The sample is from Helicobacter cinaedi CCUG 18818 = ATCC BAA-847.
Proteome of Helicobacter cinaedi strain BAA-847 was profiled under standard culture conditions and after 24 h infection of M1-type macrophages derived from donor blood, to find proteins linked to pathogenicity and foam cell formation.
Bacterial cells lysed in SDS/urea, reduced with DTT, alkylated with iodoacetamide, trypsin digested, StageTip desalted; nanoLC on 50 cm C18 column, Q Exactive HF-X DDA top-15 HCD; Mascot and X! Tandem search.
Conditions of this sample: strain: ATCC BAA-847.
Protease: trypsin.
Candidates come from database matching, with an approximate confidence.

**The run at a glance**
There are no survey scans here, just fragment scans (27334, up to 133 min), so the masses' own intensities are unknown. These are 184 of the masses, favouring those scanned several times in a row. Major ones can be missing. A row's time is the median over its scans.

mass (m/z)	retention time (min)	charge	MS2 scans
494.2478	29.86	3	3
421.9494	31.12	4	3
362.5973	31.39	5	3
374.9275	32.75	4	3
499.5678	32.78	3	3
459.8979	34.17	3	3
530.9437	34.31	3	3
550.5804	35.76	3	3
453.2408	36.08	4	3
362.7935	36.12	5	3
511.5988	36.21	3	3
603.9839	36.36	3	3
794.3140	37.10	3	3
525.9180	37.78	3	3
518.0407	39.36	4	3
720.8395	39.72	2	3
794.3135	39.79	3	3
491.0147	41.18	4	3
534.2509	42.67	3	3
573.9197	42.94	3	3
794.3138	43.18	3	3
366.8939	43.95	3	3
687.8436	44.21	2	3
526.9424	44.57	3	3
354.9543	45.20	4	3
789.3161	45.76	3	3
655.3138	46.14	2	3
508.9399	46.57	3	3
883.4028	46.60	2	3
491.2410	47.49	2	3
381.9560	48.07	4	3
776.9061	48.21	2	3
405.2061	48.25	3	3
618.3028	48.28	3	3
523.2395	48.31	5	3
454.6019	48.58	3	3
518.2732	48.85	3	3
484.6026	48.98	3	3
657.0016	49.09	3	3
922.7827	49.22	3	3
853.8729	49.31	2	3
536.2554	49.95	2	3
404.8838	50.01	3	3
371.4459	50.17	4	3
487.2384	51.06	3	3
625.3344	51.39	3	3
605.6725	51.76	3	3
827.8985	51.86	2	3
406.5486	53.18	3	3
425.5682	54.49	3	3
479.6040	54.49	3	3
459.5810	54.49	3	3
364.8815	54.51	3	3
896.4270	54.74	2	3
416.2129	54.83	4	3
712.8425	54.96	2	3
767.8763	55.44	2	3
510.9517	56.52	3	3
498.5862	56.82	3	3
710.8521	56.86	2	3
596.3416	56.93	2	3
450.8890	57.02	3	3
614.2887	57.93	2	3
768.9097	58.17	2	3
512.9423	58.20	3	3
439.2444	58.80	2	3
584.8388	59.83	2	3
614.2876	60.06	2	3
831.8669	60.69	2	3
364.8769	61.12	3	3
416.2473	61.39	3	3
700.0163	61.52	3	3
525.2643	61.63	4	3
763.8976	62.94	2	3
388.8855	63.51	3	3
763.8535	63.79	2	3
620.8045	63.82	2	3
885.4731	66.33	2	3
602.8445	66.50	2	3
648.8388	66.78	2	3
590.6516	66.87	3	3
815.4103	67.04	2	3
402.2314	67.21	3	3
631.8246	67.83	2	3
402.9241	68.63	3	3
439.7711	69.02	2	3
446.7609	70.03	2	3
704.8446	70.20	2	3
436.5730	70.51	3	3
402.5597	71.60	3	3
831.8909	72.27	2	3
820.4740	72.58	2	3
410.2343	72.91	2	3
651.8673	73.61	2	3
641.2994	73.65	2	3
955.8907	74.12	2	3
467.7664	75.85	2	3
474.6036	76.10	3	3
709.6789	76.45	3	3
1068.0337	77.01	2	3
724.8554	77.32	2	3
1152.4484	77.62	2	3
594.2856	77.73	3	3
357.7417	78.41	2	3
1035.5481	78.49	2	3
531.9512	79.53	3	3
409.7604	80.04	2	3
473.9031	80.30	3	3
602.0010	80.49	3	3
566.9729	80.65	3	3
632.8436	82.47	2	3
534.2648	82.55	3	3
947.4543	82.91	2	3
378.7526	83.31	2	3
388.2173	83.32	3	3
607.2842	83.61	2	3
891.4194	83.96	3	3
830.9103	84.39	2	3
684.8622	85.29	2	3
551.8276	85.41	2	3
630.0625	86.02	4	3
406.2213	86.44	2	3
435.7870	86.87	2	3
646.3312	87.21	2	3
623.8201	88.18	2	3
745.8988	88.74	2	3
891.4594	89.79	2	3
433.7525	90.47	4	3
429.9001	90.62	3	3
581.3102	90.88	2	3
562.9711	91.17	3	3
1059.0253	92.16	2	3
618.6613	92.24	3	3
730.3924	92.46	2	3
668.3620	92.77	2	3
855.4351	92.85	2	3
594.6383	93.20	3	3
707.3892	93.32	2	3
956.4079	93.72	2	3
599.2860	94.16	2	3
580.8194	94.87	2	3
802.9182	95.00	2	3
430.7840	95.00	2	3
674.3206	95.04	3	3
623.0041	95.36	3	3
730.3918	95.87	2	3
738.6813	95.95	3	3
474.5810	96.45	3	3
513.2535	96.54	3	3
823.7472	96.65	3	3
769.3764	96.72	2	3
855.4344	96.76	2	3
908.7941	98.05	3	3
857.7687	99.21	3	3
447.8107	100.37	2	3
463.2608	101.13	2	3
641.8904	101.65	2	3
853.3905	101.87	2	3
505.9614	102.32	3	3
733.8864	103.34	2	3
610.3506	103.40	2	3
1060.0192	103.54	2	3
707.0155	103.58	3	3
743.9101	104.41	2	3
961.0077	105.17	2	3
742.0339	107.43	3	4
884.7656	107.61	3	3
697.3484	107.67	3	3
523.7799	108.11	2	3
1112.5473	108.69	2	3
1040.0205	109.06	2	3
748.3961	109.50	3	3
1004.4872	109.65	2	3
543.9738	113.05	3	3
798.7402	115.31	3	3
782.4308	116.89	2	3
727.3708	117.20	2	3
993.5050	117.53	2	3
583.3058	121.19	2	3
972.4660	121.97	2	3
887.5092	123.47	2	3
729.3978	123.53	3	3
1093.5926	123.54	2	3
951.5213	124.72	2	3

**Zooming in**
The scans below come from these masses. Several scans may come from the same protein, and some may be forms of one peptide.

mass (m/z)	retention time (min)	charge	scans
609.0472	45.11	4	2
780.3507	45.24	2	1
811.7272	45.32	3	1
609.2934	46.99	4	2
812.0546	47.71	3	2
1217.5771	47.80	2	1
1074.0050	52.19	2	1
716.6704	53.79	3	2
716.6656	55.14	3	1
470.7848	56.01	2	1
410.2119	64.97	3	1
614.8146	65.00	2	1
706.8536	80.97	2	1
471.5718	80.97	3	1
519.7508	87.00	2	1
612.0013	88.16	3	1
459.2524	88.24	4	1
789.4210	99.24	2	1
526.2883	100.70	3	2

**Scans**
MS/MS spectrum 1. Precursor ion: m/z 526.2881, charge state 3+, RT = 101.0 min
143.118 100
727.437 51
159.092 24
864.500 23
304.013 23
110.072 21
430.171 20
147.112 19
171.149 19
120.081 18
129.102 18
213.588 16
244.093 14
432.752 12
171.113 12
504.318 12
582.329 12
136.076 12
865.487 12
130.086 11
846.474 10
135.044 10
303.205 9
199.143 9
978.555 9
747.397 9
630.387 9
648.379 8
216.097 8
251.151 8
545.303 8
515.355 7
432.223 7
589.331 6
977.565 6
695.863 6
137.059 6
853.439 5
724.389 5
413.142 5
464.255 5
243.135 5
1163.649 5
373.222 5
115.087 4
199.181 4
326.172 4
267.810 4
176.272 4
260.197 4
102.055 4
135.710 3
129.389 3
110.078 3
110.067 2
Matched peaks:
y1 +K 147.112
y3 +GV 303.205
y5 +IV 515.355
y6 +D 630.387
y7 +P 727.437
y8 +H 864.500
y8(2+) 432.752
y9 +I 977.565
y10 +W 1163.649
y10(2+) 582.329
b2 +GI 171.113
y1-H2O 129.102
y1-NH3 130.086
y8-H2O 846.474
a2 143.118
internal NE-CO 216.097
internal NE 244.093
internal IH 251.151
internal PDI 326.172
internal NEW 430.171
E immonium 102.055
H immonium 110.072
W immonium 159.092
Candidate peptides:
* GINEWIHPDIVGVK (high, 99%)
Protein: HrgA protein (hrgA, A0AAI8MQ74)

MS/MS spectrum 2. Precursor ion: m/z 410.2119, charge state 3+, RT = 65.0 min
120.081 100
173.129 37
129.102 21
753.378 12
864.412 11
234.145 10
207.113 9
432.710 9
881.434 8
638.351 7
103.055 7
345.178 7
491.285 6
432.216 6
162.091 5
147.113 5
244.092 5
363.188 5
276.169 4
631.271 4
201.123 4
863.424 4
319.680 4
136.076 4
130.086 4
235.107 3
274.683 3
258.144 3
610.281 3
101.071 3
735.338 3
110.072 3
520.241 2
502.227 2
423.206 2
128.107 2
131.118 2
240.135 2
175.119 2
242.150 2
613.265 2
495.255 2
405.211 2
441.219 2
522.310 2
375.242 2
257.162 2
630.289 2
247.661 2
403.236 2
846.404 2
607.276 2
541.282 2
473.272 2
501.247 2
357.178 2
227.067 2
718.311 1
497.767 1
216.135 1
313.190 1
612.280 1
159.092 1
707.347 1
Matched peaks:
y1 +K 147.113
y2 +S 234.145
y3 +E 363.188
y4 +K 491.285
y5 +F 638.351
y5(2+) 319.680
y6 +D 753.378
y7 +Q 881.434
y7(2+) 441.219
y8(2+) +I 497.767
y9(2+) +S 541.282
b2 +FS 235.107
y1-H2O 129.102
y1-NH3 130.086
y2-H2O 216.135
y3-H2O 345.178
y4-H2O 473.272
y7-H2O 863.424
y7-NH3 864.412
y7-H2O(2+) 432.216
y7-NH3(2+) 432.710
a2 207.113
internal SI-CO 173.129
internal SI 201.123
internal KE-H2O 240.135
internal IQ 242.150
internal QD 244.092
internal KE 258.144
internal IQD 357.178
internal FKE 405.211
internal DFKE 520.241
Q immonium 101.071
F immonium 120.081
Candidate peptides:
* FSIQDFKESK (high, 99%)
Protein: HrgA protein (hrgA, A0AAI8MQ74)
Another precursor seems to contribute: FKVFVDGYQK, 3+, precursor 410.89. Ions: b2 276.169, b3 375.242, y4 495.255, b4 522.310, y5 610.281

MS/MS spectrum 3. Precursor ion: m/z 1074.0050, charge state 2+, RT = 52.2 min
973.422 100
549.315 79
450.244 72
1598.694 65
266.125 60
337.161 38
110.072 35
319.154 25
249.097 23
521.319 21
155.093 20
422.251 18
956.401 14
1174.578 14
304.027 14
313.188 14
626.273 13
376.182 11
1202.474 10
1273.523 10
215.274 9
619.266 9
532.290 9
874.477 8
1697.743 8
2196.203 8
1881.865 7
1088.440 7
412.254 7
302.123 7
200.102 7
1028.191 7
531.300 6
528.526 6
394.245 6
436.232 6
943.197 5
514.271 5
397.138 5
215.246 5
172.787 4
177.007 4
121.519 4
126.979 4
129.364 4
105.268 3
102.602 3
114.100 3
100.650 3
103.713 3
Matched peaks:
y3 +NDK 376.182
y5 +NE 619.266
y8 +PQE 973.422
y9 +D 1088.440
y10 +N 1202.474
y11 +A 1273.523
y14 +PEV 1598.694
y15 +V 1697.743
y17 +AI 1881.865
b2 +HQ 266.125
b3 +A 337.161
b4 +I 450.244
b5 +V 549.315
b8 +PEV 874.477
b11 +AND 1174.578
y8-NH3 956.401
b2-NH3 249.097
b3-H2O 319.154
b5-H2O 531.300
b5-NH3 532.290
a4 422.251
a5 521.319
internal QA 200.102
internal QAI 313.188
internal QAIV 412.254
internal PEVAND 626.273
H immonium 110.072
Candidate peptides:
* HQAIVPEVANDPQENENDK (high, 99%)
Protein: HrgA protein (hrgA, A0AAI8MQ74)

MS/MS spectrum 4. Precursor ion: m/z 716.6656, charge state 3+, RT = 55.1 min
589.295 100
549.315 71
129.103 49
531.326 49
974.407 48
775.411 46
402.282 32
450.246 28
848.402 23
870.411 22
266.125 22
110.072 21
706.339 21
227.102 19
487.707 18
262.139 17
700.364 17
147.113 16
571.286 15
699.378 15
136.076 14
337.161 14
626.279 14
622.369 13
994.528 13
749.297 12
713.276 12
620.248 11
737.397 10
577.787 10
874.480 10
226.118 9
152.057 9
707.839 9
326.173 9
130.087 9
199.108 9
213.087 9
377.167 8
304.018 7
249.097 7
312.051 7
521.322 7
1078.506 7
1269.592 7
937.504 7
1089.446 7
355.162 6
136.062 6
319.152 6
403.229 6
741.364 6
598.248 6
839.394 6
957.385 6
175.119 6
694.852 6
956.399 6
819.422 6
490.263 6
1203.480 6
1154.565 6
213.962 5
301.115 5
Compared with scan 3, the neutral mass is about 0.98 Da heavier. Shared peaks include that scan's b2, b3, b4, b5 and b8. Shifted by that mass: that scan's y3 to 377.167, y5 to 620.248, y8 to 974.407.
Matched peaks:
y1 +K 147.113
y2 +D 262.139
y3 +N[+0.9840] 377.167
y5 +NE 620.248
y6 +E 749.297
y8 +PQ 974.407
y8(2+) 487.707
y10 +ND 1203.480
b2 +HQ 266.125
b3 +A 337.161
b4 +I 450.246
b5 +V 549.315
b7 +PE 775.411
b8 +V 874.480
y1-H2O 129.103
y1-NH3 130.087
y8-H2O 956.399
y8-NH3 957.385
b2-NH3 249.097
b3-H2O 319.152
a5 521.322
internal PE-CO 199.108
internal DP 213.087
internal PQ 226.118
internal PE 227.102
internal AND 301.115
internal VPE 326.173
internal PQE 355.162
internal PQENE 598.248
internal PEVAND 626.279
internal PQENEN[+0.9840] 713.276
H immonium 110.072
Candidate peptides:
* HQAIVPEVANDPQENEN[+0.9840]DK (fairly high, 95%)
Protein: HrgA protein (hrgA, A0AAI8MQ74)

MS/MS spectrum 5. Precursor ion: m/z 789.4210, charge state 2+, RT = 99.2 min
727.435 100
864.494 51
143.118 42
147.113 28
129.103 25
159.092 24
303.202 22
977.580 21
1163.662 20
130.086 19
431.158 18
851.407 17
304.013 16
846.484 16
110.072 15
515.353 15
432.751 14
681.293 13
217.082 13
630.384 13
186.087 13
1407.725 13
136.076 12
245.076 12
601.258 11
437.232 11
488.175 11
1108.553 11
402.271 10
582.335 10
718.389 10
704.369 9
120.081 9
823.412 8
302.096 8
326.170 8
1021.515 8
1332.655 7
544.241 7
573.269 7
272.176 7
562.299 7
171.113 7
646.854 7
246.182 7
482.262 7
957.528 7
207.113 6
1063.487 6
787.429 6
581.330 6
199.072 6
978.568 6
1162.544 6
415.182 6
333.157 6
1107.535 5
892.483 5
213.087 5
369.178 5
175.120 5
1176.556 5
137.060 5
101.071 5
Against scan 1, the neutral mass is about 0.98 Da heavier. Recurring here: scan 1's y5, y6, y7, y8, y8(2+), y9, y10 and y10(2+).
Matched peaks:
y1 +K 147.113
y2 +V 246.182
y3 +G 303.202
y4 +V 402.271
y5 +I 515.353
y6 +D 630.384
y7 +P 727.435
y8 +H 864.494
y8(2+) 432.751
y9 +I 977.580
y10 +W 1163.662
y10(2+) 582.335
y11(2+) +E 646.854
y12 +N[+0.9840] 1407.725
y12(2+) 704.369
b2 +GI 171.113
b4 +N[+0.9840]E 415.182
b5 +W 601.258
b7 +IH 851.407
b9 +PD 1063.487
b10 +I 1176.556
b12 +VG 1332.655
y1-H2O 129.103
y1-NH3 130.086
y8-H2O 846.484
a2 143.118
a5 573.269
a7 823.412
internal PD 213.087
internal N[+0.9840]E-CO 217.082
internal N[+0.9840]E 245.076
internal PDI 326.170
internal N[+0.9840]EW 431.158
internal WIH 437.232
internal PDIVG 482.262
internal IN[+0.9840]EW 544.241
internal PDIVGV 581.330
H immonium 110.072
W immonium 159.092
Candidate peptides:
* GIN[+0.9840]EWIHPDIVGVK (high, 99%)
Protein: HrgA protein (hrgA, A0AAI8MQ74)

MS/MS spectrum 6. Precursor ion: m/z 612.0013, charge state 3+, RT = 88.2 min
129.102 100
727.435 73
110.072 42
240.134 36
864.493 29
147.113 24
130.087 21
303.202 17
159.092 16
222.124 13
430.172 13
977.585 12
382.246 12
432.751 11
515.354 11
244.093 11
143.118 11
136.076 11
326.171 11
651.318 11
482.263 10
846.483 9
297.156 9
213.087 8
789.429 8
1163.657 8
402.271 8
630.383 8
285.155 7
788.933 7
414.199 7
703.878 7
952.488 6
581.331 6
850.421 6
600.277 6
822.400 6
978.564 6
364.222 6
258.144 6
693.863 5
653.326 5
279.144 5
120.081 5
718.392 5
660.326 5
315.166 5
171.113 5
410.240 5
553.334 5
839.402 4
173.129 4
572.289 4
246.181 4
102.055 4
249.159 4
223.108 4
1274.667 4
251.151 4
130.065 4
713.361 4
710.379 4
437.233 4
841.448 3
Relative to scan 1, this peptide measures about 257.14 Da heavier. The peaks in common include that scan's y3, y5, y6, y7, y8, y8(2+), y9 and y10.
Matched peaks:
y1 +K 147.113
y2 +V 246.181
y3 +G 303.202
y4 +V 402.271
y5 +I 515.354
y6 +D 630.383
y7 +P 727.435
y7(2+) 364.222
y8 +H 864.493
y8(2+) 432.751
y9 +I 977.585
y10 +W 1163.657
y12(2+) +NE 703.878
y14(2+) +GI 788.933
b2 +EK 258.144
b3 +G 315.166
b11(2+) 660.326
y1-H2O 129.102
y1-NH3 130.087
y8-H2O 846.483
b2-H2O 240.134
b3-H2O 297.156
b4-H2O 410.240
b6-H2O 653.326
b7-H2O 839.402
b8-H2O 952.488
b11-H2O(2+) 651.318
a1 102.055
internal GI-CO 143.118
internal GI 171.113
internal PD 213.087
internal NE 244.093
internal IH 251.151
internal GIN 285.155
internal PDI 326.171
internal GINE 414.199
internal NEW 430.172
internal PDIVG 482.263
internal PDIVGV 581.331
H immonium 110.072
W immonium 159.092
y14(2+) iso1 789.429
Candidate peptides:
* EKGINEWIHPDIVGVK (high, 99%)
Protein: HrgA protein (hrgA, A0AAI8MQ74)

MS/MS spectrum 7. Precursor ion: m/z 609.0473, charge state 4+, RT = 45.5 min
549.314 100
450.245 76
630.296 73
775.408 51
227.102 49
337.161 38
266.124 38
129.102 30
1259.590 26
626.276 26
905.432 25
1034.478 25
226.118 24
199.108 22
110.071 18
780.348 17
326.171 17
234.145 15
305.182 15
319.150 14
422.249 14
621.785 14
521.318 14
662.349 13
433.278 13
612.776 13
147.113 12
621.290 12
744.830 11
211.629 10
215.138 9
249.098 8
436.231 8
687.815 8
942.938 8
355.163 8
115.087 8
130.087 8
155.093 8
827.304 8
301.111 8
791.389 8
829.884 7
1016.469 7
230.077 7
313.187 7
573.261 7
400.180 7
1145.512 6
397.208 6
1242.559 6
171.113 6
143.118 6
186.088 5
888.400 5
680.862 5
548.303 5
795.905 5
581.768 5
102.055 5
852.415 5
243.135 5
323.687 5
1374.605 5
Relative to scan 3, this peptide measures about 286.16 Da heavier. Recurring here: that scan's b2, b3, b4 and b5. Shifted by that mass: scan 3's y3 to 662.349 (y6 here), y5 to 905.432 (y8 here), y8 to 1259.590 (y11 here), y9 to 1374.605 (y12 here).
Matched peaks:
y1 +K 147.113
y2 +S 234.145
y3 +A 305.182
y4 +K 433.278
y5 +D 548.303
y6 +N 662.349
y7 +E 791.389
y8 +N 905.432
y9 +E 1034.478
y10(2+) +Q 581.768
y11 +P 1259.590
y11(2+) 630.296
y12 +D 1374.605
y12(2+) 687.815
y13(2+) +N 744.830
y14(2+) +A 780.348
y15(2+) +V 829.884
y17(2+) +PE 942.938
b2 +HQ 266.124
b3 +A 337.161
b4 +I 450.245
b5 +V 549.314
b6(2+) +P 323.687
b7 +E 775.408
y1-H2O 129.102
y1-NH3 130.087
y8-NH3 888.400
y9-H2O 1016.469
y10-NH3 1145.512
y10-NH3(2+) 573.261
y11-NH3 1242.559
y11-H2O(2+) 621.290
y11-NH3(2+) 621.785
b2-NH3 249.098
b3-H2O 319.150
a4 422.249
a5 521.318
internal VA-CO 143.118
internal VA 171.113
internal AN 186.088
internal PE-CO 199.108
internal PQ 226.118
internal PE 227.102
internal ND 230.077
internal QAI 313.187
internal VPE 326.171
internal PQE 355.163
internal PEVA 397.208
internal VAND 400.180
internal PEVAND 626.276
E immonium 102.055
H immonium 110.071
Candidate peptides:
* HQAIVPEVANDPQENENDKASK (high, 99%)
Protein: HrgA protein (hrgA, A0AAI8MQ74)

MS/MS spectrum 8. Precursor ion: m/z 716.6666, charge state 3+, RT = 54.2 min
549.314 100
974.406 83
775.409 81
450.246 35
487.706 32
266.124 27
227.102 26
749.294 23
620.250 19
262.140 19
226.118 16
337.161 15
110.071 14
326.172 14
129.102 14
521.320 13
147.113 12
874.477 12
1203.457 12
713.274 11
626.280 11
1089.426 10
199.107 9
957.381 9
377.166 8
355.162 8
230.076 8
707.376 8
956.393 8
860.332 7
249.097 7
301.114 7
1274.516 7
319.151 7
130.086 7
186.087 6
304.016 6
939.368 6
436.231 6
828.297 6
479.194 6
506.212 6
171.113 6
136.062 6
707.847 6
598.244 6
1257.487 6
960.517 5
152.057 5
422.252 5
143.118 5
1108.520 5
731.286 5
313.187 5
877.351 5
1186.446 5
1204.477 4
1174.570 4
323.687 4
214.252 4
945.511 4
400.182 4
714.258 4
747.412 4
The same precursor as scan 4. Shared peaks include scan 4's b8, y1, y2, y3, y5, y6, y8 and y8(2+).
Matched peaks:
y1 +K 147.113
y2 +D 262.140
y3 +N[+0.9840] 377.166
y4 +E 506.212
y5 +N 620.250
y6 +E 749.294
y7 +Q 877.351
y8 +P 974.406
y8(2+) 487.706
y9 +D 1089.426
y11 +AN 1274.516
b2 +HQ 266.124
b3 +A 337.161
b4 +I 450.246
b5 +V 549.314
b6(2+) +P 323.687
b7 +E 775.409
b8 +V 874.477
b9 +A 945.511
y1-H2O 129.102
y1-NH3 130.086
y6-H2O 731.286
y7-NH3 860.332
y8-H2O 956.393
y8-NH3 957.381
y8-NH3(2+) 479.194
y10-NH3 1186.446
y11-NH3 1257.487
b2-NH3 249.097
b3-H2O 319.151
a4 422.252
a5 521.320
a7 747.412
internal VA-CO 143.118
internal VA 171.113
internal AN 186.087
internal PE-CO 199.107
internal PQ 226.118
internal PE 227.102
internal ND 230.076
internal AND 301.114
internal QAI 313.187
internal VPE 326.172
internal PQE 355.162
internal VAND 400.182
internal PQENE 598.244
internal PEVAND 626.280
internal PQENEN[+0.9840] 713.274
H immonium 110.071
Candidate peptides:
* HQAIVPEVANDPQENEN[+0.9840]DK (high, 98%)
Protein: HrgA protein (hrgA, A0AAI8MQ74)

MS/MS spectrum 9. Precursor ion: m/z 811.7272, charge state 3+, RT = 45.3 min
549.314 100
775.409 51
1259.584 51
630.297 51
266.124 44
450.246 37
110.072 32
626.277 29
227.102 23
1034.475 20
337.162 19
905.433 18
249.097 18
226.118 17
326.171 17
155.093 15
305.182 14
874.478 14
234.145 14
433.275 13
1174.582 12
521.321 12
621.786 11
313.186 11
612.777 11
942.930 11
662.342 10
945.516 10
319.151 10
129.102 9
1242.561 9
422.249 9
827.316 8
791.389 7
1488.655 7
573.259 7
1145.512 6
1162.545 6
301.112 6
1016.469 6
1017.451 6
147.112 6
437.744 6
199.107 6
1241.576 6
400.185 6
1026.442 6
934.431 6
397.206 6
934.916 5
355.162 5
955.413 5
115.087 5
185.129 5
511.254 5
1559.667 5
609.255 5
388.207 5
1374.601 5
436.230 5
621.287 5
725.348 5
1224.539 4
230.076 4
Same neutral mass as scan 7, in a different charge state and at about the same time. The peaks in common include that scan's y6, y7, y8, y9, y11, y11(2+), y12 and y17(2+).
Matched peaks:
y1 +K 147.112
y2 +S 234.145
y3 +A 305.182
y4 +K 433.275
y6 +ND 662.342
y7 +E 791.389
y8 +N 905.433
y9 +E 1034.475
y11 +PQ 1259.584
y11(2+) 630.297
y12 +D 1374.601
y13 +N 1488.655
y17(2+) 942.930
b2 +HQ 266.124
b3 +A 337.162
b4 +I 450.246
b5 +V 549.314
b7 +PE 775.409
b7(2+) 388.207
b8 +V 874.478
b8(2+) 437.744
b9 +A 945.516
b11 +ND 1174.582
y1-H2O 129.102
y9-H2O 1016.469
y9-NH3 1017.451
y10-NH3 1145.512
y10-NH3(2+) 573.259
y11-H2O 1241.576
y11-NH3 1242.561
y11-H2O(2+) 621.287
y11-NH3(2+) 621.786
b2-NH3 249.097
b3-H2O 319.151
b17-H2O(2+) 934.431
b17-NH3(2+) 934.916
a4 422.249
a5 521.321
internal AI 185.129
internal PE-CO 199.107
internal PQ 226.118
internal PE 227.102
internal ND 230.076
internal AND 301.112
internal QAI 313.186
internal VPE 326.171
internal PQE 355.162
internal PEVA 397.206
internal VAND 400.185
internal PEVAN 511.254
internal PEVAND 626.277
H immonium 110.072
Candidate peptides:
* HQAIVPEVANDPQENENDKASK (high, 99%)
Protein: HrgA protein (hrgA, A0AAI8MQ74)

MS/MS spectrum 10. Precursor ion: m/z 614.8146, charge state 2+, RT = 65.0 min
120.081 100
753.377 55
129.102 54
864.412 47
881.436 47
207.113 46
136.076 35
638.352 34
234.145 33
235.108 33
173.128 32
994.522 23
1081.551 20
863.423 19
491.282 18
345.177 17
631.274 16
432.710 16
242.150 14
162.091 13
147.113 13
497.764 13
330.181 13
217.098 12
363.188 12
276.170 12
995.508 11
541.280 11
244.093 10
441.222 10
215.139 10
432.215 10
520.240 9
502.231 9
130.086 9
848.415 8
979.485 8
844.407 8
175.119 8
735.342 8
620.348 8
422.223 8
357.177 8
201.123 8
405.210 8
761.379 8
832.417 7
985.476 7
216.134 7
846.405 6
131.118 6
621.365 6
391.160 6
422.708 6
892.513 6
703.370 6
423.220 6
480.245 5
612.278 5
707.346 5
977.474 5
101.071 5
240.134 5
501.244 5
The same neutral mass as scan 2, at another charge and at about the same time. Recurring here: that scan's y3, y4, y5, y6, y7, y7(2+), y8(2+) and y9(2+).
Matched peaks:
y1 +K 147.113
y2 +S 234.145
y3 +E 363.188
y4 +K 491.282
y5 +F 638.352
y6 +D 753.377
y7 +Q 881.436
y7(2+) 441.222
y8 +I 994.522
y8(2+) 497.764
y9 +S 1081.551
y9(2+) 541.280
b2 +FS 235.108
y1-H2O 129.102
y1-NH3 130.086
y2-H2O 216.134
y3-H2O 345.177
y7-H2O 863.423
y7-NH3 864.412
y7-H2O(2+) 432.215
y7-NH3(2+) 432.710
b2-H2O 217.098
b3-H2O 330.181
b8-H2O 977.474
a2 207.113
internal SI-CO 173.128
internal SI 201.123
internal IQ 242.150
internal QD 244.093
internal FK 276.170
internal IQD 357.177
internal QDF 391.160
internal FKE 405.210
internal DFKE 520.240
Q immonium 101.071
F immonium 120.081
Candidate peptides:
* FSIQDFKESK (high, 99%)
Protein: HrgA protein (hrgA, A0AAI8MQ74)

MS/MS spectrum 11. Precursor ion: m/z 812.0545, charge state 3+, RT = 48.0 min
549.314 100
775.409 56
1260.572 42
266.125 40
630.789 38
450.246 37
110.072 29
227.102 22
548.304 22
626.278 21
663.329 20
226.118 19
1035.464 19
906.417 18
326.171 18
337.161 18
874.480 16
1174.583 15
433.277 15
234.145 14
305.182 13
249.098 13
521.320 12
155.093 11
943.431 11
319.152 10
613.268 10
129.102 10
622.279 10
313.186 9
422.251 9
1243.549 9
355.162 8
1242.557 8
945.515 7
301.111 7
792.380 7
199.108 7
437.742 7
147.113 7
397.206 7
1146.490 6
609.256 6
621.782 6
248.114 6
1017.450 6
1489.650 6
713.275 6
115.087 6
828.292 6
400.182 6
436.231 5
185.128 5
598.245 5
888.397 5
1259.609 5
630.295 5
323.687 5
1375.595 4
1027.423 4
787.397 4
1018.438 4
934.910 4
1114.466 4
Relative to scan 7, the neutral mass is about 0.98 Da heavier. Shared peaks include scan 7's b5, b6(2+), b7, y1, y2, y3, y4 and y5. Moved by the same mass: scan 7's y6 to 663.329, y7 to 792.380, y8 to 906.417, y9 to 1035.464, y11 to 1260.572.
Matched peaks:
y1 +K 147.113
y2 +S 234.145
y3 +A 305.182
y4 +K 433.277
y5 +D 548.304
y6 +N[+0.9840] 663.329
y7 +E 792.380
y8 +N 906.417
y9 +E 1035.464
y11 +PQ 1260.572
y11(2+) 630.789
y12 +D 1375.595
y13 +N 1489.650
y17(2+) 943.431
b2 +HQ 266.125
b3 +A 337.161
b4 +I 450.246
b5 +V 549.314
b6(2+) +P 323.687
b7 +E 775.409
b8 +V 874.480
b8(2+) 437.742
b9 +A 945.515
b11 +ND 1174.583
y1-H2O 129.102
y8-H2O 888.397
y9-H2O 1017.450
y9-NH3 1018.438
y10-NH3 1146.490
y11-H2O 1242.557
y11-NH3 1243.549
y11-H2O(2+) 621.782
y11-NH3(2+) 622.279
b2-H2O 248.114
b2-NH3 249.098
b3-H2O 319.152
a4 422.251
a5 521.320
internal AI 185.128
internal PE-CO 199.108
internal PQ 226.118
internal PE 227.102
internal QAI 313.186
internal VPE 326.171
internal PQE 355.162
internal PEVA 397.206
internal VAND 400.182
internal PQENE 598.245
internal PEVAND 626.278
internal PQENEN[+0.9840] 713.275
H immonium 110.072
Candidate peptides:
* HQAIVPEVANDPQENEN[+0.9840]DKASK (high, 99%)
Protein: HrgA protein (hrgA, A0AAI8MQ74)

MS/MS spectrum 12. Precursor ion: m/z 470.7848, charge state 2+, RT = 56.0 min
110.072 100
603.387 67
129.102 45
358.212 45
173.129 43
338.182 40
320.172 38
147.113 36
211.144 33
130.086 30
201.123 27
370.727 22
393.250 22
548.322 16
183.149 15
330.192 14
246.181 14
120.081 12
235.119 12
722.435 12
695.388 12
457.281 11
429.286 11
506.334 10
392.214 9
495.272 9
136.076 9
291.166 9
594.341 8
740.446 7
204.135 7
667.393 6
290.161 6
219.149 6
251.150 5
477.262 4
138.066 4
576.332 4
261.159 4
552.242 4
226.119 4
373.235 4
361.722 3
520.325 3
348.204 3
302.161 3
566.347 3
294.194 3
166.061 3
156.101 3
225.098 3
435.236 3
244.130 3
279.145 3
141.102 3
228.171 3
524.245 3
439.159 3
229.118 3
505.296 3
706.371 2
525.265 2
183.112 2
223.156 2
Matched peaks:
y1 +K 147.113
y2 +V 246.181
y3 +F 393.250
y4 +L 506.334
y5 +P 603.387
y6 +H 740.446
y6(2+) 370.727
b2 +SL 201.123
b3 +H 338.182
b4 +P 435.236
b5 +L 548.322
b6 +F 695.388
y1-H2O 129.102
y1-NH3 130.086
y2-H2O 228.171
b2-H2O 183.112
b3-H2O 320.172
a2 173.129
a5 520.325
a6 667.393
internal PL-CO 183.149
internal PL 211.144
internal LH-CO 223.156
internal HP 235.119
internal LH 251.150
internal LF 261.159
internal LHP 348.204
internal PLF 358.212
internal PLFV 457.281
internal HPLF 495.272
H immonium 110.072
F immonium 120.081
Candidate peptides:
* SLHPLFVK (high, 99%)
Protein: HrgA protein (hrgA, A0AAI8MQ74)

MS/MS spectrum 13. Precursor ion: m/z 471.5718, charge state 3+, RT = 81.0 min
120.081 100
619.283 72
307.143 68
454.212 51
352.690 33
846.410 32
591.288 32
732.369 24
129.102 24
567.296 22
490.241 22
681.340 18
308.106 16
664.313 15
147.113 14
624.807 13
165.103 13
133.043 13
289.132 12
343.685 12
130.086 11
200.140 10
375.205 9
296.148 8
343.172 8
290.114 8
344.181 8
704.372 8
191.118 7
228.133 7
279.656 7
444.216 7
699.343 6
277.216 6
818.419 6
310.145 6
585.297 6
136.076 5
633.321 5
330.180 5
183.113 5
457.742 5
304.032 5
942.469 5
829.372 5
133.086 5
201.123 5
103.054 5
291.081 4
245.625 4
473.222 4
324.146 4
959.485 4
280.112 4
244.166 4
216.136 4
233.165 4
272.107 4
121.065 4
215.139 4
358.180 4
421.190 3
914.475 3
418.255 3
Matched peaks:
y1 +K 147.113
y2 +C[+57.0215] 307.143
y3 +F 454.212
y4 +L 567.296
y5 +N 681.340
y10(2+) 633.321
b4 490.241
b4(2+) 245.625
b5 +E 619.283
b5(2+) 310.145
b6 +L 732.369
b7 +N 846.410
y1-H2O 129.102
y1-NH3 130.086
y2-H2O 289.132
y2-NH3 290.114
y5-NH3 664.313
b8-NH3 942.469
a2 191.118
a5 591.288
a6 704.372
a7 818.419
internal LN-CO 200.140
internal LN 228.133
internal FC[+57.0215]-CO 280.112
internal FC[+57.0215] 308.106
internal ARD 343.172
internal NLF 375.205
internal LFC[+57.0215] 421.190
F immonium 120.081
C(cam) immonium 133.043
Candidate peptides:
* FARDELNLFC[+57.0215]K (high, 99%)
Protein: HrgA protein (hrgA, A0AAI8MQ74)

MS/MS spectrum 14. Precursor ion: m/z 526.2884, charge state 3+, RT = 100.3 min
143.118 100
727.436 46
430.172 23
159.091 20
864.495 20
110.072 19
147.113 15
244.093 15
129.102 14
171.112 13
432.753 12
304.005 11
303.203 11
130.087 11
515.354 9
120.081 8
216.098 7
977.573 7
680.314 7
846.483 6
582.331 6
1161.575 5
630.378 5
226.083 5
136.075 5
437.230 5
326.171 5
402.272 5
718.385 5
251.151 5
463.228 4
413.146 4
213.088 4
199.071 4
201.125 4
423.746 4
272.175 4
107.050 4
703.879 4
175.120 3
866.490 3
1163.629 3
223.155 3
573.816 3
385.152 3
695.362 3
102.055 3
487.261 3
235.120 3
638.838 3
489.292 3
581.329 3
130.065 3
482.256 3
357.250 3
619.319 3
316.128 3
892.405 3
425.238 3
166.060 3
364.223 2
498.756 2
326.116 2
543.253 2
The same precursor as scan 1. Recurring here: that scan's y3, y5, y6, y7, y8, y8(2+), y9 and y10(2+).
Matched peaks:
y1 +K 147.113
y3 +GV 303.203
y4 +V 402.272
y5 +I 515.354
y6 +D 630.378
y7 +P 727.436
y7(2+) 364.223
y8 +H 864.495
y8(2+) 432.753
y9 +I 977.573
y9(2+) 489.292
y10(2+) +W 582.331
y12(2+) +NE 703.879
b2 +GI 171.112
y1-H2O 129.102
y1-NH3 130.087
y8-H2O 846.483
y8-H2O(2+) 423.746
y10-NH3(2+) 573.816
b6-H2O 695.362
a2 143.118
internal PD 213.088
internal NE-CO 216.098
internal IH-CO 223.155
internal NE-H2O 226.083
internal HP 235.120
internal NE 244.093
internal IH 251.151
internal EW 316.128
internal PDI 326.171
internal PDIV 425.238
internal NEW 430.172
internal WIH 437.230
internal IHPD 463.228
internal INEW 543.253
internal PDIVGV 581.329
E immonium 102.055
H immonium 110.072
W immonium 159.091
Candidate peptides:
* GINEWIHPDIVGVK (high, 99%)
Protein: HrgA protein (hrgA, A0AAI8MQ74)

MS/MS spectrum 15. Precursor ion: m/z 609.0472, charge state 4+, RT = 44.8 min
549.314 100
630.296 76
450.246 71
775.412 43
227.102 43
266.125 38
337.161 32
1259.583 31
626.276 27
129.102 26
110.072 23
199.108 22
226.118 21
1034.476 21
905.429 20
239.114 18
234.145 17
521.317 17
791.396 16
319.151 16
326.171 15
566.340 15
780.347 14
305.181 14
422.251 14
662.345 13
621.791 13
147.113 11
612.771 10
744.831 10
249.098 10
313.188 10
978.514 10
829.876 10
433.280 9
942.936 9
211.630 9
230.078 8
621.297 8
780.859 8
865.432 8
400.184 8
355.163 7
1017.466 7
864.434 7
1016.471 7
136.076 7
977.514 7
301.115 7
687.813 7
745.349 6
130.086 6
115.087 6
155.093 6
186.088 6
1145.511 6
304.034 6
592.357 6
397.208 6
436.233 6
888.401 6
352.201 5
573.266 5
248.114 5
Same neutral mass as scan 9, in a different charge state. Recurring here: scan 9's y4, y6, y7, y8, y9, y11, y11(2+) and y17(2+).
Matched peaks:
y1 +K 147.113
y2 +S 234.145
y3 +A 305.181
y4 +K 433.280
y6 +ND 662.345
y7 +E 791.396
y8 +N 905.429
y9 +E 1034.476
y11 +PQ 1259.583
y11(2+) 630.296
y12(2+) +D 687.813
y13(2+) +N 744.831
y14(2+) +A 780.347
y15(2+) +V 829.876
y17(2+) +PE 942.936
b2 +HQ 266.125
b3 +A 337.161
b4 +I 450.246
b5 +V 549.314
b7 +PE 775.412
y1-H2O 129.102
y1-NH3 130.086
y8-NH3 888.401
y9-H2O 1016.471
y10-NH3 1145.511
y11-H2O(2+) 621.297
y11-NH3(2+) 621.791
b2-H2O 248.114
b2-NH3 249.098
b3-H2O 319.151
a4 422.251
a5 521.317
internal AN 186.088
internal PE-CO 199.108
internal PQ 226.118
internal PE 227.102
internal ND 230.078
internal AND 301.115
internal QAI 313.188
internal VPE 326.171
internal PQE 355.163
internal PEVA 397.208
internal VAND 400.184
internal PEVAND 626.276
H immonium 110.072
y9-H2O iso1 1017.466
Candidate peptides:
* HQAIVPEVANDPQENENDKASK (high, 99%)
Protein: HrgA protein (hrgA, A0AAI8MQ74)

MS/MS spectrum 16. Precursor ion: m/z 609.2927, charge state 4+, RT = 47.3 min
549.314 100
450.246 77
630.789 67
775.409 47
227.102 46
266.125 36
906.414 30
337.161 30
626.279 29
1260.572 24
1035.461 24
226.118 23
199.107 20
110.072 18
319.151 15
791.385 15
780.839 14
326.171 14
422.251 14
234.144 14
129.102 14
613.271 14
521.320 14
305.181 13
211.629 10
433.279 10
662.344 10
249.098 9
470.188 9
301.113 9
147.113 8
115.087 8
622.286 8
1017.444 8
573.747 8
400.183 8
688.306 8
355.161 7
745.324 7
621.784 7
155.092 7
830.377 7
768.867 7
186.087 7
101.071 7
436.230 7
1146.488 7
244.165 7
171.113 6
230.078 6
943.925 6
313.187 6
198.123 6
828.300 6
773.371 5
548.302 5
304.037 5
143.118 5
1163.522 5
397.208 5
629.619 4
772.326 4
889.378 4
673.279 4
The same neutral mass as scan 11, in a different charge state. A modification may sit on another residue here, which would move the fragments between the two sites. Shared peaks include that scan's y2, y3, y4, y5, y8, y9, y11 and y11(2+).
Matched peaks:
y1 +K 147.113
y2 +S 234.144
y3 +A 305.181
y4 +K 433.279
y5 +D 548.302
y6 +N 662.344
y7 +E 791.385
y8 +N[+0.9840] 906.414
y9 +E 1035.461
y10 +Q 1163.522
y11 +P 1260.572
y11(2+) 630.789
y12(2+) +D 688.306
y13(2+) +N 745.324
y14(2+) +A 780.839
y15(2+) +V 830.377
b2 +HQ 266.125
b3 +A 337.161
b4 +I 450.246
b5 +V 549.314
b7 +PE 775.409
b17(2+) 943.925
y1-H2O 129.102
y7-H2O 773.371
y9-H2O 1017.444
y10-NH3 1146.488
y10-NH3(2+) 573.747
y11-H2O(2+) 621.784
y14-NH3(2+) 772.326
b2-NH3 249.098
b3-H2O 319.151
a4 422.251
a5 521.320
internal VA-CO 143.118
internal VA 171.113
internal AN 186.087
internal PQ-CO 198.123
internal PE-CO 199.107
internal PQ 226.118
internal PE 227.102
internal ND 230.078
internal AND 301.113
internal QAI 313.187
internal VPE 326.171
internal PQE 355.161
internal PEVA 397.208
internal VAND 400.183
internal DPQE 470.188
internal PEVAND 626.279
Q immonium 101.071
H immonium 110.072
y11-H2O(2+) iso1 622.286
Candidate peptides:
* HQAIVPEVANDPQEN[+0.9840]ENDKASK (high, 99%)
Protein: HrgA protein (hrgA, A0AAI8MQ74)

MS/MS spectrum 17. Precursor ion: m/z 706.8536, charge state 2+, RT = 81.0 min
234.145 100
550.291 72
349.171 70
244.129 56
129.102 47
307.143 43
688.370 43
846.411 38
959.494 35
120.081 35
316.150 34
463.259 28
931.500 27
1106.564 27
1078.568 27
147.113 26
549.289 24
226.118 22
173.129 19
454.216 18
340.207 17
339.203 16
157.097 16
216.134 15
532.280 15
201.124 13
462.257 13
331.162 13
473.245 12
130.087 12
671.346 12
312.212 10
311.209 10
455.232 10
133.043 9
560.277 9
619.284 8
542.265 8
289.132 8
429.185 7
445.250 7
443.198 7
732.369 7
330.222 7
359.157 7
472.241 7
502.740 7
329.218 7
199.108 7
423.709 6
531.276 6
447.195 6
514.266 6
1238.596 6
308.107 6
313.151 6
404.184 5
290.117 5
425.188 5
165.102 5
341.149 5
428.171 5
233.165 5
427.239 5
The same neutral mass as scan 13, in a different charge state and at about the same time. The peaks in common include that scan's b5, b6, b7, y1, y2 and y3.
Matched peaks:
y1 +K 147.113
y2 +C[+57.0215] 307.143
y3 +F 454.216
b5 619.284
b6 +L 732.369
b7 +N 846.411
b7(2+) 423.709
b8 +L 959.494
b9 +F 1106.564
y1-H2O 129.102
y1-NH3 130.087
y2-H2O 289.132
y2-NH3 290.117
y4-H2O 549.289
a8 931.500
a9 1078.568
F immonium 120.081
C(cam) immonium 133.043
Candidate peptides:
* FARDELNLFC[+57.0215]K (high, 99%)
Protein: HrgA protein (hrgA, A0AAI8MQ74)

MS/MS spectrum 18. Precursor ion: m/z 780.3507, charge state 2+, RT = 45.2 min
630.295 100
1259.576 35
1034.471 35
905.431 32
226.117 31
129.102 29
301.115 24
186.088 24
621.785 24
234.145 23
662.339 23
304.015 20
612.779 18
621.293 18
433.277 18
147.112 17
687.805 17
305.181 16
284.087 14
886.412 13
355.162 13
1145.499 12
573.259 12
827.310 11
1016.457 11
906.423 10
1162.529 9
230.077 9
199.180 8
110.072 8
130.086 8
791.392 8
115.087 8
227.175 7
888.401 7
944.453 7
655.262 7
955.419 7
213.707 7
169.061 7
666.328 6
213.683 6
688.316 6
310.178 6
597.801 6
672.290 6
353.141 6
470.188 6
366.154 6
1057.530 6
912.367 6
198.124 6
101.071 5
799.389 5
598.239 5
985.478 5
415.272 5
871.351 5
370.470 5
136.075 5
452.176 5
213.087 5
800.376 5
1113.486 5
Against scan 15, this peptide measures about 873.47 Da lighter. Shared peaks include that scan's y4, y6, y7, y8, y9, y11, y11(2+) and y12(2+).
Matched peaks:
y1 +K 147.112
y2 +S 234.145
y3 +A 305.181
y4 +K 433.277
y6 +ND 662.339
y7 +E 791.392
y8 +N 905.431
y9 +E 1034.471
y10 +Q 1162.529
y11 +P 1259.576
y11(2+) 630.295
y12(2+) +D 687.805
b2 +AN 186.088
b3 +D 301.115
b6 +PQE 655.262
y1-H2O 129.102
y1-NH3 130.086
y4-H2O 415.272
y8-NH3 888.401
y9-H2O 1016.457
y10-NH3 1145.499
y10-NH3(2+) 573.259
y11-H2O(2+) 621.293
y11-NH3(2+) 621.785
b2-NH3 169.061
b3-NH3 284.087
internal PQ-CO 198.124
internal DP 213.087
internal PQ 226.117
internal ND 230.077
internal PQE 355.162
internal DPQE 470.188
Q immonium 101.071
Candidate peptides:
* ANDPQENENDKASK (high, 99%)
Protein: HrgA protein (hrgA, A0AAI8MQ74)

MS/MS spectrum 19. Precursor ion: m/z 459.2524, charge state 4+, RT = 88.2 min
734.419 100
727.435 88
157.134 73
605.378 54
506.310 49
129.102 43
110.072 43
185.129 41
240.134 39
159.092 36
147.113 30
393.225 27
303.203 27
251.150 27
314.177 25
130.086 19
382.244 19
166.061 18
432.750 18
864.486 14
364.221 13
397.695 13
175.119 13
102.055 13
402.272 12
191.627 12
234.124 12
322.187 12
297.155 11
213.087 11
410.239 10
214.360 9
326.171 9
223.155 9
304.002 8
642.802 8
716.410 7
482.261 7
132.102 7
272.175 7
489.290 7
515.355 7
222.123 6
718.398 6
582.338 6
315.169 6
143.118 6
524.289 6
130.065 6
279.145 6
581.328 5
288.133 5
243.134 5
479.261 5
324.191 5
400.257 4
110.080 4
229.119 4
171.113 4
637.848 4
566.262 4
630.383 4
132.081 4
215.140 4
The same neutral mass as scan 6, at another charge and at about the same time. Shared peaks include that scan's y3, y4, y5, y6, y7, y7(2+), y8 and y8(2+).
Matched peaks:
y1 +K 147.113
y3 +GV 303.203
y4 +V 402.272
y5 +I 515.355
y6 +D 630.383
y7 +P 727.435
y7(2+) 364.221
y8 +H 864.486
y8(2+) 432.750
y9(2+) +I 489.290
y10(2+) +W 582.338
b3 +EKG 315.169
y1-H2O 129.102
y1-NH3 130.086
y11-H2O(2+) 637.848
b2-H2O 240.134
b3-H2O 297.155
b4-H2O 410.239
b5-H2O 524.289
a1 102.055
internal PDI 326.171
internal PDIVG 482.261
internal PDIVGV 581.328
H immonium 110.072
W immonium 159.092
Candidate peptides:
* EKGINEWIHPDIVGVK (high, 99%)
Protein: HrgA protein (hrgA, A0AAI8MQ74)
Another precursor seems to contribute: ALEVIAFR, 2+, precursor 459.77. Ions: y1 175.119, b2 185.129, y2 322.187, y3 393.225, y4 506.310, y5 605.378, y6 734.419

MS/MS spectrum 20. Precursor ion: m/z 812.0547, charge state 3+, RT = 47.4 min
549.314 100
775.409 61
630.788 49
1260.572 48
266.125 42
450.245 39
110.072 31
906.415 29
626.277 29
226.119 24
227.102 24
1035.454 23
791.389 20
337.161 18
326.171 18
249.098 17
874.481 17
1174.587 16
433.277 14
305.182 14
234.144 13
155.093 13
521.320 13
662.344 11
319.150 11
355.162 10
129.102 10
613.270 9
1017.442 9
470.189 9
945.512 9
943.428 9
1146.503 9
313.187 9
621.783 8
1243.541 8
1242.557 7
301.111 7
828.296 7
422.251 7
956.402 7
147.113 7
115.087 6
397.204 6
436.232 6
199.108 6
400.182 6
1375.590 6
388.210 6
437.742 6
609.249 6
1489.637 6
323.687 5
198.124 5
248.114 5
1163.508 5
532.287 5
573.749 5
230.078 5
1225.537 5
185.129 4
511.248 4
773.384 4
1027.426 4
Same neutral mass as scan 16, in a different charge state and at about the same time. The peaks in common include scan 16's y4, y6, y7, y8, y9, y10, y11 and y11(2+).
Matched peaks:
y1 +K 147.113
y2 +S 234.144
y3 +A 305.182
y4 +K 433.277
y6 +ND 662.344
y7 +E 791.389
y8 +N[+0.9840] 906.415
y9 +E 1035.454
y10 +Q 1163.508
y11 +P 1260.572
y11(2+) 630.788
y12 +D 1375.590
y13 +N 1489.637
y17(2+) 943.428
b2 +HQ 266.125
b3 +A 337.161
b4 +I 450.245
b5 +V 549.314
b6(2+) +P 323.687
b7 +E 775.409
b7(2+) 388.210
b8 +V 874.481
b8(2+) 437.742
b9 +A 945.512
b11 +ND 1174.587
y1-H2O 129.102
y7-H2O 773.384
y9-H2O 1017.442
y10-NH3(2+) 573.749
y11-H2O 1242.557
y11-NH3 1243.541
y11-H2O(2+) 621.783
b2-H2O 248.114
b2-NH3 249.098
b3-H2O 319.150
b5-NH3 532.287
a4 422.251
a5 521.320
internal AI 185.129
internal PQ-CO 198.124
internal PE-CO 199.108
internal PQ 226.119
internal PE 227.102
internal ND 230.078
internal QAI 313.187
internal VPE 326.171
internal PQE 355.162
internal VAND 400.182
internal DPQE 470.189
internal PEVAN 511.248
internal PEVAND 626.277
H immonium 110.072
Candidate peptides:
* HQAIVPEVANDPQEN[+0.9840]ENDKASK (high, 99%)
Protein: HrgA protein (hrgA, A0AAI8MQ74)

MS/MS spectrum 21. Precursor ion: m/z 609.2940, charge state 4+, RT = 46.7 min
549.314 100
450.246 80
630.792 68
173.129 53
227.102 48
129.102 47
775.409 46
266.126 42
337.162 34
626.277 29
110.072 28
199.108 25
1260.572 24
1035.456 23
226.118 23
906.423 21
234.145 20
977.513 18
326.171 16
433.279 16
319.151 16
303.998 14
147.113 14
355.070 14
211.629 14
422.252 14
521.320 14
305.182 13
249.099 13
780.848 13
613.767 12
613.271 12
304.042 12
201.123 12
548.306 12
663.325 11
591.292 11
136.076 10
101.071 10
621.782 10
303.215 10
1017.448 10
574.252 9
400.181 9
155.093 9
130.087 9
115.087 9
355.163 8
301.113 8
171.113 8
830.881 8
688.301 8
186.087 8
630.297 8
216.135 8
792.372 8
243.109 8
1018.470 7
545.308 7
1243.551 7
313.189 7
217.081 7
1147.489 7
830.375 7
Same neutral mass as scan 20, at another charge. A modification may sit on another residue here, which would move the fragments between the two sites. Shared peaks include scan 20's y1, y2, y3, y4, y8, y9, y11 and y11(2+).
Matched peaks:
y1 +K 147.113
y2 +S 234.145
y3 +A 305.182
y4 +K 433.279
y5 +D 548.306
y6 +N[+0.9840] 663.325
y7 +E 792.372
y8 +N 906.423
y9 +E 1035.456
y11 +PQ 1260.572
y11(2+) 630.792
y12(2+) +D 688.301
y14(2+) +AN 780.848
y15(2+) +V 830.375
b2 +HQ 266.126
b3 +A 337.162
b4 +I 450.246
b5 +V 549.314
b7 +PE 775.409
y1-H2O 129.102
y1-NH3 130.087
y2-H2O 216.135
y9-H2O 1017.448
y11-NH3 1243.551
y11-H2O(2+) 621.782
b2-NH3 249.099
b3-H2O 319.151
a4 422.252
a5 521.320
internal VA 171.113
internal AN 186.087
internal PE-CO 199.108
internal PQ 226.118
internal PE 227.102
internal AND 301.113
internal QAI 313.189
internal VPE 326.171
internal PQE 355.163
internal VAND 400.181
internal PEVAND 626.277
Q immonium 101.071
H immonium 110.072
y15(2+) iso1 830.881
Candidate peptides:
* HQAIVPEVANDPQENEN[+0.9840]DKASK (high, 98%)
Protein: HrgA protein (hrgA, A0AAI8MQ74)

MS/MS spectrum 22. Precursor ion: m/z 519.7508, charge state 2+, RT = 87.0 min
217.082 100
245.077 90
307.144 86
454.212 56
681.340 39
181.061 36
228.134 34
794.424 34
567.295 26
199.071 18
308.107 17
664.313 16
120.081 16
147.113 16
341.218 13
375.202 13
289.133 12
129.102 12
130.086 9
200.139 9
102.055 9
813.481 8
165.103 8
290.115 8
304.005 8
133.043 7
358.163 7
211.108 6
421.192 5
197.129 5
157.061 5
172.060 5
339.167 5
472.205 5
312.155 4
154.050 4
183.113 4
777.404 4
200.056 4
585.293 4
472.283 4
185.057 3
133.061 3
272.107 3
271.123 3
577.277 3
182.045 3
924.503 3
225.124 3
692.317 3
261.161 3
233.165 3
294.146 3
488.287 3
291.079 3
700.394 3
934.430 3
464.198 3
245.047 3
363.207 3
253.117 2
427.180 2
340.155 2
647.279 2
Compared with scan 17, this peptide measures about 374.21 Da lighter. Shared peaks include scan 17's y1, y2 and y3. Moved by the same mass: scan 17's b5 to 245.077 (b2 here), b6 to 358.163 (b3 here), b7 to 472.205 (b4 here), b8 to 585.293 (b5 here).
Matched peaks:
y1 +K 147.113
y2 +C[+57.0215] 307.144
y3 +F 454.212
y4 +L 567.295
y5 +N 681.340
y6 +L 794.424
b2 +DE 245.077
b3 +L 358.163
b4 +N 472.205
b5 +L 585.293
y1-H2O 129.102
y1-NH3 130.086
y2-H2O 289.133
y2-NH3 290.115
y5-NH3 664.313
y6-NH3 777.404
a2 217.082
internal LN-CO 200.139
internal LN 228.134
internal LF-CO 233.165
internal LF 261.161
internal FC[+57.0215] 308.107
internal LNL 341.218
internal NLF 375.202
internal LFC[+57.0215] 421.192
internal LNLF 488.287
E immonium 102.055
F immonium 120.081
C(cam) immonium 133.043
Candidate peptides:
* DELNLFC[+57.0215]K (high, 99%)
Protein: HrgA protein (hrgA, A0AAI8MQ74)

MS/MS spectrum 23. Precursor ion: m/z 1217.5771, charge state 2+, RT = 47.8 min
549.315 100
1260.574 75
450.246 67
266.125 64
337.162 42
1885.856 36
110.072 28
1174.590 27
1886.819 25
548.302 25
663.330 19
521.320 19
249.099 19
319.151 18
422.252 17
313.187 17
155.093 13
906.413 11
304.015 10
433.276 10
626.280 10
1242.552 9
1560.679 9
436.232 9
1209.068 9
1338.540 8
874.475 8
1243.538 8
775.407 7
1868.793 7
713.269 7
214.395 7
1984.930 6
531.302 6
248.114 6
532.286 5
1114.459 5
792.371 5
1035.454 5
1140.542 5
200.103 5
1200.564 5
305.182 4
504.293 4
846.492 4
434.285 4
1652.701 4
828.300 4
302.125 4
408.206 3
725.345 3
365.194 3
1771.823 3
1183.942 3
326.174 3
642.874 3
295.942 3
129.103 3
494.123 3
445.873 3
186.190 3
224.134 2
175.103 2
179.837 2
The same neutral mass as scan 11, in a different charge state and at about the same time. Shared peaks include that scan's y3, y4, y5, y6, y7, y8, y9 and y11.
Matched peaks:
y3 +ASK 305.182
y4 +K 433.276
y5 +D 548.302
y6 +N[+0.9840] 663.330
y7 +E 792.371
y8 +N 906.413
y9 +E 1035.454
y11 +PQ 1260.574
y14 +AND 1560.679
y17 +PEV 1885.856
y18 +V 1984.930
b2 +HQ 266.125
b3 +A 337.162
b4 +I 450.246
b5 +V 549.315
b7 +PE 775.407
b8 +V 874.475
b11 +AND 1174.590
b16 1771.823
b17 +N[+0.9840] 1886.819
y1-H2O 129.103
y11-H2O 1242.552
y11-NH3 1243.538
y17-NH3 1868.793
y21-NH3(2+) 1140.542
b2-H2O 248.114
b2-NH3 249.099
b3-H2O 319.151
b5-H2O 531.302
b5-NH3 532.286
a4 422.252
a5 521.320
p-NH3(2+) 1209.068
internal QA 200.103
internal QAI 313.187
internal VPE 326.174
internal PEVAND 626.280
internal PQENEN[+0.9840] 713.269
H immonium 110.072
Candidate peptides:
* HQAIVPEVANDPQENEN[+0.9840]DKASK (high, 99%)
Protein: HrgA protein (hrgA, A0AAI8MQ74)

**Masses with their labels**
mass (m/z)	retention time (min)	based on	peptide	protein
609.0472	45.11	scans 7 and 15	HQAIVPEVANDPQENENDKASK	hrgA
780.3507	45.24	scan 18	ANDPQENENDKASK	hrgA
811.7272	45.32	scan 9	HQAIVPEVANDPQENENDKASK	hrgA
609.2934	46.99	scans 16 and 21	HQAIVPEVANDPQEN[+0.9840]ENDKASK	hrgA
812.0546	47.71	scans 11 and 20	HQAIVPEVANDPQEN[+0.9840]ENDKASK	hrgA
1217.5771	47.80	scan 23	HQAIVPEVANDPQENEN[+0.9840]DKASK	hrgA
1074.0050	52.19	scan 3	HQAIVPEVANDPQENENDK	hrgA
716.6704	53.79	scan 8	HQAIVPEVANDPQENEN[+0.9840]DK	hrgA
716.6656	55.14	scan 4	HQAIVPEVANDPQENEN[+0.9840]DK	hrgA
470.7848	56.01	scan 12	SLHPLFVK	hrgA
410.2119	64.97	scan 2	FSIQDFKESK	hrgA
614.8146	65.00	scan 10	FSIQDFKESK	hrgA
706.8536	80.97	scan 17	FARDELNLFC[+57.0215]K	hrgA
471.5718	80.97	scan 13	FARDELNLFC[+57.0215]K	hrgA
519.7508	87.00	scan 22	DELNLFC[+57.0215]K	hrgA
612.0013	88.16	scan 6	EKGINEWIHPDIVGVK	hrgA
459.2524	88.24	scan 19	EKGINEWIHPDIVGVK	hrgA
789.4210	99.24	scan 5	GIN[+0.9840]EWIHPDIVGVK	hrgA
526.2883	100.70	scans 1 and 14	GINEWIHPDIVGVK	hrgA

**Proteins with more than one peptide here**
- Scans 1, 2, 3, 4, 5, 6, 7, 8, 9, 10, 11, 12, 13, 14, 15, 16, 17, 18, 19, 20, 21, 22 and 23: 9 peptides of HrgA protein (hrgA, A0AAI8MQ74). These scans cover residues 79-100, 106-124 and 135-160 of its 322 residues.